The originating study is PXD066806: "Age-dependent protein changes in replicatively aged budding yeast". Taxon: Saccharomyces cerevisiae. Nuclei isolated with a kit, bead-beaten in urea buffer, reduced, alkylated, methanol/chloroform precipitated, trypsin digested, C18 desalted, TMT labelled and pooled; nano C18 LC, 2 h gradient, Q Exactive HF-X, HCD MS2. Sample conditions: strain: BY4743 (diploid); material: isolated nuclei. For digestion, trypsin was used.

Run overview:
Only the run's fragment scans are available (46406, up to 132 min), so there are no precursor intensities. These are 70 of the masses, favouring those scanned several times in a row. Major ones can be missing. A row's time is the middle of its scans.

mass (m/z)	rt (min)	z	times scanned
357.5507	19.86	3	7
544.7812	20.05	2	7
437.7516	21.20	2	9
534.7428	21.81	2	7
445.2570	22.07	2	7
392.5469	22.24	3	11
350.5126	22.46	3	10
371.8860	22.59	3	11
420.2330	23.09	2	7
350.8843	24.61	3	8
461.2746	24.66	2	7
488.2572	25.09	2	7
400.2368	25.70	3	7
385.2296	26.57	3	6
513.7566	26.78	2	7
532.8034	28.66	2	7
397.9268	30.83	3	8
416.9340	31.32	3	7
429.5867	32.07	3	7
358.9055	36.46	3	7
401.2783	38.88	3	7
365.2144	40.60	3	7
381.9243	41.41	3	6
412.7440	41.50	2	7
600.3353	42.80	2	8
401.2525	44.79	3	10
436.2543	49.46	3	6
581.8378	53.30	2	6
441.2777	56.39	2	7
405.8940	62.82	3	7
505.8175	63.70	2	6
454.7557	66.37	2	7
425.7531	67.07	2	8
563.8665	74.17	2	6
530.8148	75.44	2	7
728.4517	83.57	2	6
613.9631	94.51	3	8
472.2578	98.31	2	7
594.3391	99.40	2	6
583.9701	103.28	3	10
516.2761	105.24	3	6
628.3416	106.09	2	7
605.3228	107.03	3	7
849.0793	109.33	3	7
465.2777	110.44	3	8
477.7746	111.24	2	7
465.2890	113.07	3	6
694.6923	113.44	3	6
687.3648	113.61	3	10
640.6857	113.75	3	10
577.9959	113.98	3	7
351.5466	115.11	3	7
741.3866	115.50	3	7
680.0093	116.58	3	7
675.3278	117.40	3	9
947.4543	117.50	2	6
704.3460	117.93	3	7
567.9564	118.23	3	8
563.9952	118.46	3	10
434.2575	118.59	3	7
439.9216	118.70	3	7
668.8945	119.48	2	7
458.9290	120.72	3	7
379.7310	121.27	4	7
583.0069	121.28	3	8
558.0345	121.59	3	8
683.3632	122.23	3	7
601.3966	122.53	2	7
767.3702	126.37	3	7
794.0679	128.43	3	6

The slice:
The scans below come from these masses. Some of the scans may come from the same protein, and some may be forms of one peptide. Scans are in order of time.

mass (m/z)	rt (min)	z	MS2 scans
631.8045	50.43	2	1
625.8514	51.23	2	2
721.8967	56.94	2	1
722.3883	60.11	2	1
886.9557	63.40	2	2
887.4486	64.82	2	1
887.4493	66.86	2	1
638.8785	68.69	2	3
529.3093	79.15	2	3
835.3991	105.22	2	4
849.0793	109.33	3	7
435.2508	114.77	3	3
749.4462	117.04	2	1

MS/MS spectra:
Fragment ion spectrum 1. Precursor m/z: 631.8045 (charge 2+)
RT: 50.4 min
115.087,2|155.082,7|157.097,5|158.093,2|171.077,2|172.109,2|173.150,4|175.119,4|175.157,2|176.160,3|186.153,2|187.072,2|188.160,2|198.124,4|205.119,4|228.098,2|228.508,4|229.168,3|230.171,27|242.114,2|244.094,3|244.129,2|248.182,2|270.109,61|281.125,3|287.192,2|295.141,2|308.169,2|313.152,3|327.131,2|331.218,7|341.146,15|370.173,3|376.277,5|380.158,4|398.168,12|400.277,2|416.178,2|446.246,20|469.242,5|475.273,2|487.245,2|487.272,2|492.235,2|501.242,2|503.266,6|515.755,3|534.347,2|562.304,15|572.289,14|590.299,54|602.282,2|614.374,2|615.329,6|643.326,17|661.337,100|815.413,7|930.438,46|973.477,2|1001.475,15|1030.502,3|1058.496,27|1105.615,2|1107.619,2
Top hit: (+229.16)-TDGSAPGDAGVS [99%]
Source protein: Mitochondrial import receptor subunit TOM40 (TOM40, P23644)
Assignments:
- 661.337: b5
- 270.109: PGD internal
- 590.299: b4
- 930.438: b8
- 230.171: cleaved tag
- 1058.496: b10
- 446.246: b2
- 643.326: b5-H2O
- 562.304: a4
- 1001.475: b9
- 341.146: APGD internal
- 572.289: b4-H2O
- 398.168: PGDAG internal
- 155.082: PG internal
- 331.218: b1
- 815.413: b7
- 503.266: b3
- 157.097: GV internal
- 205.119: y2
- 313.152: GSAP internal
- 244.094: GDA internal
- 1030.502: a10
- 973.477: a9
- 244.129: y3-H2O
- 602.282: y7
- 475.273: a3
- 187.072: DA internal

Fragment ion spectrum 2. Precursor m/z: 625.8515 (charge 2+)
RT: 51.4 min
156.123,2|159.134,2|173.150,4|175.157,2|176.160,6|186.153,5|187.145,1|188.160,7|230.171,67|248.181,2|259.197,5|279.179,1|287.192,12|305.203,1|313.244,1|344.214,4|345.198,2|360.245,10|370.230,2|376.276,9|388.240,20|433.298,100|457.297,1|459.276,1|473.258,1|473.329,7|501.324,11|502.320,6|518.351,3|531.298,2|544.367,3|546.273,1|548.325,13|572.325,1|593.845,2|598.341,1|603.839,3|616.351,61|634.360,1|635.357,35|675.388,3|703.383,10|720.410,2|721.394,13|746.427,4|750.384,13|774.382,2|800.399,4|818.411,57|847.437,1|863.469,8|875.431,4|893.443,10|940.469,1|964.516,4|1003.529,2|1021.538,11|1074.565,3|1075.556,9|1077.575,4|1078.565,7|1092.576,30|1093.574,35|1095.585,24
Top hit: (+229.16)-GTLDSN(+0.98)GK(+229.16) [99%]
Source protein: Mitochondrial import receptor subunit TOM40 (TOM40, P23644)
Assignments:
- 433.298: y2
- 230.171: cleaved tag
- 616.351: b4
- 818.411: b6
- 635.357: y4
- 388.240: b2
- 548.325: y3
- 750.384: y5
- 287.192: b1
- 501.324: b3
- 360.245: a2
- 703.383: b5
- 376.276: y1
- 863.469: y6
- 473.329: a3
- 259.197: a1
- 875.431: b7
- 964.516: y7
- 800.399: b6-H2O
- 675.388: a5
- 531.298: y3-NH3
- 370.230: b2-H2O
- 847.437: a7
- 598.341: b4-H2O

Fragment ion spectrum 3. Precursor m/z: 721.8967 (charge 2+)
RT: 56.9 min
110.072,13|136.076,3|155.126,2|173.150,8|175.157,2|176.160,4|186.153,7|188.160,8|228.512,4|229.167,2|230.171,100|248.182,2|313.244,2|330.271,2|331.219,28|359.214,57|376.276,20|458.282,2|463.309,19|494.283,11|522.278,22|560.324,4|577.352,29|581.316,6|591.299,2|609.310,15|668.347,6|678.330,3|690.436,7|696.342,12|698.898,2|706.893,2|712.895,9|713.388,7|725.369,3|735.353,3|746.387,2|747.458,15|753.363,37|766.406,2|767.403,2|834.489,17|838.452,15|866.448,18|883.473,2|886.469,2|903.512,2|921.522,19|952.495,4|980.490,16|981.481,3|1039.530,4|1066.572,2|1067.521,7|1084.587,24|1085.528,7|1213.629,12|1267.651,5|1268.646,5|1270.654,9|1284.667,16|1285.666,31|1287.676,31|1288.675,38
Top hit: (+229.16)-EYSSGINSK(+229.16) [99%]
Source protein: Mitochondrial genome maintenance protein MGM101 (MGM101, P32787)
Assignments:
- 230.171: cleaved tag
- 359.214: b1
- 753.363: b5
- 577.352: y3
- 331.219: a1
- 1084.587: y8
- 522.278: b2
- 376.276: y1
- 463.309: y2
- 921.522: y7
- 866.448: b6
- 834.489: y6
- 980.490: b7
- 747.458: y5
- 609.310: b3
- 838.452: a6
- 696.342: b4
- 494.283: a2
- 712.895: parent-H2O²⁺
- 1067.521: b8
- 713.388: parent-NH3²⁺
- 690.436: y4
- 668.347: a4
- 581.316: a3
- 560.324: y3-NH3
- 952.495: a7
- 1039.530: a8
- 678.330: b4-H2O
- 735.353: b5-H2O
- 725.369: a5
- 136.076: imm Y
- 1066.572: y8-H2O
- 903.512: y7-H2O
- 591.299: b3-H2O

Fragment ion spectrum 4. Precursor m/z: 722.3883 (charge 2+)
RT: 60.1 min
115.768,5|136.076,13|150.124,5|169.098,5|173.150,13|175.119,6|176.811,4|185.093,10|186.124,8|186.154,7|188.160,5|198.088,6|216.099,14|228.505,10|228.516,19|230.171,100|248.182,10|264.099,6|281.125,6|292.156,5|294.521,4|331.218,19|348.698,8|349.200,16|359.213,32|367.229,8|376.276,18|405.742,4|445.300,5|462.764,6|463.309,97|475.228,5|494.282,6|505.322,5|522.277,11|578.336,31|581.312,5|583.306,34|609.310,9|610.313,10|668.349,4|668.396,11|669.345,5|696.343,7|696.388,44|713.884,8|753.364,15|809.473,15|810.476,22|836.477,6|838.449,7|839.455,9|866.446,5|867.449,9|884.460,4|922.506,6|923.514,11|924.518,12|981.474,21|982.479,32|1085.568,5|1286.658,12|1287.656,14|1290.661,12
Against scan 3, the neutral mass is about 0.98 Da heavier. Shared peaks include scan 3's b1, b2, b3, b4, b5, b6, y1 and y2. Moved by the same mass: that scan's b7 to 981.474, y3 to 578.336, y7 to 922.506, y8 to 1085.568.
Top hit: (+229.16)-EYSSGIN(+0.98)SK(+229.16) [99%]
Source protein: Mitochondrial genome maintenance protein MGM101 (MGM101, P32787)
Assignments:
- 230.171: cleaved tag
- 463.309: y2
- 359.213: b1
- 578.336: y3
- 981.474: b7
- 331.218: a1
- 376.276: y1
- 753.364: b5
- 136.076: imm Y
- 522.277: b2
- 609.310: b3
- 713.884: parent-NH3²⁺
- 696.343: b4
- 838.449: a6
- 494.282: a2
- 922.506: y7
- 866.446: b6
- 445.300: y2-H2O
- 1085.568: y8
- 581.312: a3
- 668.349: a4

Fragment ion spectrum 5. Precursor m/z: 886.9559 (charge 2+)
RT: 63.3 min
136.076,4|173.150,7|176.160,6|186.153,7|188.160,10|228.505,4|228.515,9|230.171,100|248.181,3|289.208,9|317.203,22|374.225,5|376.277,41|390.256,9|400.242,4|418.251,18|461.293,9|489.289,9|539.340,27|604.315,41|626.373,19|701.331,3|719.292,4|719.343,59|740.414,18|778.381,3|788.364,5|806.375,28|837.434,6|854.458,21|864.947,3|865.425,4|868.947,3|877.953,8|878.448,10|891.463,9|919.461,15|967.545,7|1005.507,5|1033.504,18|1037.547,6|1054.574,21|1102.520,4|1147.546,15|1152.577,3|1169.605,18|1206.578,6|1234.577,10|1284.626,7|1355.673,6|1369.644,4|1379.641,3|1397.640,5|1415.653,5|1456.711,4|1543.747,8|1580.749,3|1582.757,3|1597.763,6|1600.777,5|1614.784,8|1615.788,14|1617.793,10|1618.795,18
Top hit: (+229.16)-STADDSLNNSYK(+229.16) [99%]
Source protein: Mitochondrial genome maintenance protein MGM101 (MGM101, P32787)
Assignments:
- 230.171: cleaved tag
- 719.343: b5
- 376.277: y1
- 604.315: b4
- 806.375: b6
- 539.340: y2
- 317.203: b1
- 1054.574: y7
- 854.458: y5
- 626.373: y3
- 1033.504: b8
- 418.251: b2
- 1169.605: y8
- 740.414: y4
- 1147.546: b9
- 919.461: b7
- 878.448: parent-NH3²⁺
- 1234.577: b10
- 289.208: a1
- 489.289: b3
- 390.256: a2
- 461.293: a3
- 891.463: a7
- 877.953: parent-H2O²⁺
- 967.545: y6
- 1284.626: y9
- 837.434: y5-NH3
- 1355.673: y10
- 1037.547: y7-NH3
- 1206.578: a10
- 1005.507: a8
- 1397.640: b11
- 788.364: b6-H2O
- 1369.644: a11
- 1456.711: y11
- 136.076: imm Y
- 400.242: b2-H2O
- 701.331: b5-H2O
- 778.381: a6
- 1379.641: b11-H2O
- 1152.577: y8-NH3

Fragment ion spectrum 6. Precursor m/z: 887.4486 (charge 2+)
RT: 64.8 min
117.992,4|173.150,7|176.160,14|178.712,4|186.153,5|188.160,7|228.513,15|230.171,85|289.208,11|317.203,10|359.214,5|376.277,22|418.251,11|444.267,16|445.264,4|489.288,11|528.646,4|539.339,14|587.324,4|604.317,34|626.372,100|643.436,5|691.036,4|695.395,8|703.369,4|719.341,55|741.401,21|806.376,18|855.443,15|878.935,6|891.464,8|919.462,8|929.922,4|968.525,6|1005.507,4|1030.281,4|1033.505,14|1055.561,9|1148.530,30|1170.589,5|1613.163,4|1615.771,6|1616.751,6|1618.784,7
Relative to scan 5, this peptide measures about 0.99 Da heavier. The peaks in common include that scan's b4, b5, b6, b7, b8, y1, y2 and y3. Moved by the same mass: scan 5's b9 to 1148.530, y4 to 741.401, y5 to 855.443, y6 to 968.525, y7 to 1055.561.
Top hit: (+229.16)-STADDSLNN(+0.98)SYK(+229.16) [99%]
Source protein: Mitochondrial genome maintenance protein MGM101 (MGM101, P32787)
Assignments:
- 626.372: y3
- 230.171: cleaved tag
- 719.341: b5
- 604.317: b4
- 1148.530: b9
- 376.277: y1
- 741.401: y4
- 806.376: b6
- 855.443: y5
- 1033.505: b8
- 539.339: y2
- 489.288: b3
- 289.208: a1
- 418.251: b2
- 317.203: b1
- 1055.561: y7
- 919.462: b7
- 891.464: a7
- 878.935: parent-NH3²⁺
- 968.525: y6
- 1170.589: y8
- 1005.507: a8

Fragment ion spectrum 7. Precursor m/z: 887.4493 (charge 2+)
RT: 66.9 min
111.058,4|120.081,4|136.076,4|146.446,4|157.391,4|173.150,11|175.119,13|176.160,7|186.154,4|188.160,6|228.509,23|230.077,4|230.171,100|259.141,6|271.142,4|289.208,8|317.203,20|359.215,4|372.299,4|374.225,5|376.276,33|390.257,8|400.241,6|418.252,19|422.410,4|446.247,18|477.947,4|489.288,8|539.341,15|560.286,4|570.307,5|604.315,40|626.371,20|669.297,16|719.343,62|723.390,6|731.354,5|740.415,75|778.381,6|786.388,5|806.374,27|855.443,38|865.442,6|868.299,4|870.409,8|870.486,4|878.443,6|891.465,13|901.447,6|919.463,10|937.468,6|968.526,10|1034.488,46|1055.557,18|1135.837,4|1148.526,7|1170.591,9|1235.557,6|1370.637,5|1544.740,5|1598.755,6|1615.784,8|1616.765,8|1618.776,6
Same precursor as scan 6, but 2 min later. A modification may sit on another residue here, which would move the fragments between the two sites. Shared peaks include scan 6's b9, y1, y2, y3, y5, y6, y7 and y8.
Top hit: (+229.16)-STADDSLN(+0.98)NSYK(+229.16) [99%]
Source protein: Mitochondrial genome maintenance protein MGM101 (MGM101, P32787)
Assignments:
- 230.171: cleaved tag
- 740.415: y4
- 719.343: b5
- 1034.488: b8
- 604.315: b4
- 855.443: y5
- 376.276: y1
- 806.374: b6
- 626.371: y3
- 317.203: b1
- 418.252: b2
- 1055.557: y7
- 539.341: y2
- 891.465: a7
- 968.526: y6
- 919.463: b7
- 1170.591: y8
- 289.208: a1
- 390.257: a2
- 489.288: b3
- 1148.526: b9
- 778.381: a6
- 901.447: b7-H2O
- 400.241: b2-H2O
- 878.443: parent-H2O²⁺
- 1235.557: b10
- 723.390: y4-NH3
- 136.076: imm Y
- 230.077: N(+0.98)N internal

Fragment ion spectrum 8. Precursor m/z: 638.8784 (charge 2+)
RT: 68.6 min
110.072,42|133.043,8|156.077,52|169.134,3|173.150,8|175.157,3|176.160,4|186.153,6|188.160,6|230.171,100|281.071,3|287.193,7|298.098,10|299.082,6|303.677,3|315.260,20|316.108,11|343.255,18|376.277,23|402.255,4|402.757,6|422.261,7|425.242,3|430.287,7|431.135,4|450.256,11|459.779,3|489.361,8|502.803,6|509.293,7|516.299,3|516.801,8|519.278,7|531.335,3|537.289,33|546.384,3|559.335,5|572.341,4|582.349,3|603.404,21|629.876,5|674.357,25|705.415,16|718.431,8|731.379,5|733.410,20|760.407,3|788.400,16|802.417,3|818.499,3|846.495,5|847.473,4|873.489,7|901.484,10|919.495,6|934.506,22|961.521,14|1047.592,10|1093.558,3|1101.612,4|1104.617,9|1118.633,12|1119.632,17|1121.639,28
Top hit: (+229.16)-ISEDNLK(+229.16) [99%]
Source protein: Probable thioesterase YBR096W (YBR096W, P38256)
Assignments:
- 230.171: cleaved tag
- 674.357: b4
- 376.277: y1
- 934.506: y6
- 603.404: y3
- 315.260: a1
- 343.255: b1
- 788.400: b5
- 901.484: b6
- 718.431: y4
- 489.361: y2
- 430.287: b2
- 873.489: a6
- 559.335: b3
- 629.876: parent-H2O²⁺
- 847.473: y5
- 531.335: a3
- 760.407: a5

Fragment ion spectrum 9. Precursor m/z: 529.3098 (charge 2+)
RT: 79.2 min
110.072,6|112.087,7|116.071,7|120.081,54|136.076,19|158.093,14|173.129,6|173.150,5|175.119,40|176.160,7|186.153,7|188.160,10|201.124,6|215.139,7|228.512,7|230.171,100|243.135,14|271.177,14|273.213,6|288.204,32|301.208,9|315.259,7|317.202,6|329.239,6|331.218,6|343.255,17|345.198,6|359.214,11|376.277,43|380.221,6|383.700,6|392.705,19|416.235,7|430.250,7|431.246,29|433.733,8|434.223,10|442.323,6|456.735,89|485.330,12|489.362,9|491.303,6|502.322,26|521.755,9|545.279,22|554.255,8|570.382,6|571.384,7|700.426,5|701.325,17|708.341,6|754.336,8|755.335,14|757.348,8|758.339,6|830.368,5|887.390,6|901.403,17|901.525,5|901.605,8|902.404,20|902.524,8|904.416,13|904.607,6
Top hit: unknown

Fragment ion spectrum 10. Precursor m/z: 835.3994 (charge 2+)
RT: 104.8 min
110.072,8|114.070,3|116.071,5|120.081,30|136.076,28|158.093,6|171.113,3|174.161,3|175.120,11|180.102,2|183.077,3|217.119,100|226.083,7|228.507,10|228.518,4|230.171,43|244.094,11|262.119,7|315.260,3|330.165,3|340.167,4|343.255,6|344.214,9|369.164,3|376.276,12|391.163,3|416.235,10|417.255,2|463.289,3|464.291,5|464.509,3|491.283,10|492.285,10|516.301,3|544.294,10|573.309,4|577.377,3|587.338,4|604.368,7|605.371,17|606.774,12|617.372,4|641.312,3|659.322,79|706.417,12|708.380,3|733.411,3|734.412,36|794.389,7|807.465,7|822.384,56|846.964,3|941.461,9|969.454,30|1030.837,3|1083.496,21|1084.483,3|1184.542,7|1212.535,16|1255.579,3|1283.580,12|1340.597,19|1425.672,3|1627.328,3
Top hit: (+229.16)-GEQDYFNEAGIPT [99%]
Source protein: Mitochondrial genome maintenance protein MGM101 (MGM101, P32787)
Assignments:
- 217.119: y2
- 659.322: b4
- 822.384: b5
- 230.171: cleaved tag
- 120.081: imm F
- 969.454: b6
- 136.076: imm Y
- 1083.496: b7
- 1340.597: b10
- 1212.535: b8
- 1283.580: b9
- 244.094: QD internal
- 416.235: b2
- 544.294: b3
- 941.461: a6
- 262.119: FN internal
- 794.389: a5
- 1184.542: a8
- 391.163: FNE internal
- 641.312: b4-H2O
- 1255.579: a9
- 171.113: GI internal
- 516.301: a3

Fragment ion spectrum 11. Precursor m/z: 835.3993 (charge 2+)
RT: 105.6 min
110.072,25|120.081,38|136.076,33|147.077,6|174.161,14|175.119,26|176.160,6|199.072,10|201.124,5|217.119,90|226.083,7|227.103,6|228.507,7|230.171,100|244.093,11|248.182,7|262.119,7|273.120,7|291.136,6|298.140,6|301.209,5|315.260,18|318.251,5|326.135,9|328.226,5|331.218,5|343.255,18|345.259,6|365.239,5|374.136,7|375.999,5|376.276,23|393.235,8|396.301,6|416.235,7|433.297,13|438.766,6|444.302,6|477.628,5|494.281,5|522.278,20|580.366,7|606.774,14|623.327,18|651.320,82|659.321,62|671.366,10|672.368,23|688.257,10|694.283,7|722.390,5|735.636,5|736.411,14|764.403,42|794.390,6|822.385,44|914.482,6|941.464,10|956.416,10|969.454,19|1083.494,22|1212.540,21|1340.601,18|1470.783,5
Same precursor as scan 10. Recurring here: that scan's b2, b4, b5, b6, b7, b8, b10 and y2.
Top hit: (+229.16)-GEQDYFNEAGIPT [99%]
Source protein: Mitochondrial genome maintenance protein MGM101 (MGM101, P32787)
Assignments:
- 230.171: cleaved tag
- 217.119: y2
- 659.321: b4
- 822.385: b5
- 120.081: imm F
- 136.076: imm Y
- 1083.494: b7
- 1212.540: b8
- 969.454: b6
- 1340.601: b10
- 941.464: a6
- 416.235: b2
- 794.390: a5

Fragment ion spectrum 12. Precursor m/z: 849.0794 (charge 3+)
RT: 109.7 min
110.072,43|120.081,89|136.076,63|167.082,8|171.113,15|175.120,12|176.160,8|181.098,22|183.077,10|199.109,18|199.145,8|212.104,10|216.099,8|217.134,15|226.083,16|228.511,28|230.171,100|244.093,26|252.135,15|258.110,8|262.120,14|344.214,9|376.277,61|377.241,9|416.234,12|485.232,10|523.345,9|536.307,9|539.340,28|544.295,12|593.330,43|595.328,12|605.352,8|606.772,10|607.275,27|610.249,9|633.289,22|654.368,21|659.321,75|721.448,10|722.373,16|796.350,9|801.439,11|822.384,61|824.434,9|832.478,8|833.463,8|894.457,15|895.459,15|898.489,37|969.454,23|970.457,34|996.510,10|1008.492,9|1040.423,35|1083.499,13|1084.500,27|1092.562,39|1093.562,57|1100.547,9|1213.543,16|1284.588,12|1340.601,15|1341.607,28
Relative to scan 10, this peptide measures about 875.43 Da heavier. The peaks in common include that scan's b2, b3, b4, b5, b6, b7 and b10. Shifted by that mass: scan 10's y2 to 1092.562 (y8 here).
Top hit: (+229.16)-GEQDYFNEAGIPTATEGC(+57.02)K(+229.16) [99%]
Source protein: Mitochondrial genome maintenance protein MGM101 (MGM101, P32787)
Assignments:
- 230.171: cleaved tag
- 120.081: imm F
- 659.321: b4
- 136.076: imm Y
- 376.277: y1
- 822.384: b5
- 593.330: y3
- 1092.562: y8
- 969.454: b6
- 722.373: y4
- 1340.601: b10
- 895.459: y6 M+1
- 894.457: y6
- 1083.499: b7
- 416.234: b2
- 544.295: b3
- 536.307: y2
- 258.110: EAG internal

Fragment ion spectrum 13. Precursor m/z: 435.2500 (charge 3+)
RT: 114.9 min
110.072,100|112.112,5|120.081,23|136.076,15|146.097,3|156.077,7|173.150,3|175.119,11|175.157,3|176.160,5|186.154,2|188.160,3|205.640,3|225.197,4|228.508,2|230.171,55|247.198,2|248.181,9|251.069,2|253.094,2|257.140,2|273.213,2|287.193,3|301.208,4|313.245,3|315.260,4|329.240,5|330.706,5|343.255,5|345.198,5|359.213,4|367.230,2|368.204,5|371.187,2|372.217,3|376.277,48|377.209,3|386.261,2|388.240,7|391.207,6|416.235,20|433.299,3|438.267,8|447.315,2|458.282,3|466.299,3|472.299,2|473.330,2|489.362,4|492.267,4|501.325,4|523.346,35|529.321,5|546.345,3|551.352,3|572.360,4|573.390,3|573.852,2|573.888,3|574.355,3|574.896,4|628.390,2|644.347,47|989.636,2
Top hit: (+229.16)-GEIDHFK(+229.16) [99%]
Source protein: Mitochondrial import receptor subunit TOM40 (TOM40, P23644)
Assignments:
- 110.072: imm H
- 230.171: cleaved tag
- 376.277: y1
- 644.347: b4
- 523.346: y2
- 120.081: imm F
- 416.235: b2
- 388.240: a2
- 391.207: b5²⁺
- 330.706: y3²⁺
- 529.321: b3
- 501.325: a3
- 287.193: b1
- 253.094: DH internal

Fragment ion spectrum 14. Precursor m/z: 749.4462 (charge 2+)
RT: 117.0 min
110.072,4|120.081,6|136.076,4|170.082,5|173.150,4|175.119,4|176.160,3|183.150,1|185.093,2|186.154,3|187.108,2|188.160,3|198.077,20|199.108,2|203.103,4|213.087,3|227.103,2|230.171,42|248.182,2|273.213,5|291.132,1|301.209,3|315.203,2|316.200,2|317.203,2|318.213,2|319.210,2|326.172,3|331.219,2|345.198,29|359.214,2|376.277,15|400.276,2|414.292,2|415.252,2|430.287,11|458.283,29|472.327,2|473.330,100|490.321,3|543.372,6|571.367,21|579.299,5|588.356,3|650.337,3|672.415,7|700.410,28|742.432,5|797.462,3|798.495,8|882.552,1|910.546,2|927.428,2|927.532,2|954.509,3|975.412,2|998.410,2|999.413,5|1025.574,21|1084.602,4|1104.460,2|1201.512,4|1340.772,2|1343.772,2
Top hit: (+229.16)-DLIEPLDPK(+229.16) [99%]
Source protein: Mitochondrial genome maintenance protein MGM101 (MGM101, P32787)
Assignments:
- 473.330: y2
- 230.171: cleaved tag
- 458.283: b2
- 345.198: b1
- 700.410: b4
- 571.367: b3
- 1025.574: b7
- 376.277: y1
- 430.287: a2
- 798.495: y5
- 672.415: a4
- 543.372: a3
- 326.172: PLD internal
- 588.356: y3
- 797.462: b5
- 213.087: DP internal
- 199.108: EP-CO internal
- 227.103: EP internal
- 910.546: b6
- 185.093: DP-CO internal
- 927.532: y6
- 317.203: a1
- 882.552: a6

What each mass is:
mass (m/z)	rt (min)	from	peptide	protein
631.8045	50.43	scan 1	(+229.16)-TDGSAPGDAGVS	TOM40
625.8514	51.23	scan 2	(+229.16)-GTLDSN(+0.98)GK(+229.16)	TOM40
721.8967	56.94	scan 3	(+229.16)-EYSSGINSK(+229.16)	MGM101
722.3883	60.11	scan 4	(+229.16)-EYSSGIN(+0.98)SK(+229.16)	MGM101
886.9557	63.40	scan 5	(+229.16)-STADDSLNNSYK(+229.16)	MGM101
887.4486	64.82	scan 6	(+229.16)-STADDSLNN(+0.98)SYK(+229.16)	MGM101
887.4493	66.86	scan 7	(+229.16)-STADDSLN(+0.98)NSYK(+229.16)	MGM101
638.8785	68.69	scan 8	(+229.16)-ISEDNLK(+229.16)	YBR096W
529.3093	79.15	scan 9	unknown	-
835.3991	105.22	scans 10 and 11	(+229.16)-GEQDYFNEAGIPT	MGM101
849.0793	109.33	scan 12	(+229.16)-GEQDYFNEAGIPTATEGC(+57.02)K(+229.16)	MGM101
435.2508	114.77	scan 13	(+229.16)-GEIDHFK(+229.16)	TOM40
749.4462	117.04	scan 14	(+229.16)-DLIEPLDPK(+229.16)	MGM101

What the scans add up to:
- Scans 1, 2 and 13: 3 peptides of Mitochondrial import receptor subunit TOM40 (TOM40, P23644). These scans cover residues 220-231, 316-323 and 342-348 of its 387 residues.
- Scans 3, 4, 5, 6, 7, 10, 11, 12 and 14: 5 peptides of Mitochondrial genome maintenance protein MGM101 (MGM101, P32787). These scans cover residues 64-72, 82-93, 120-128 and 191-209 of its 269 residues.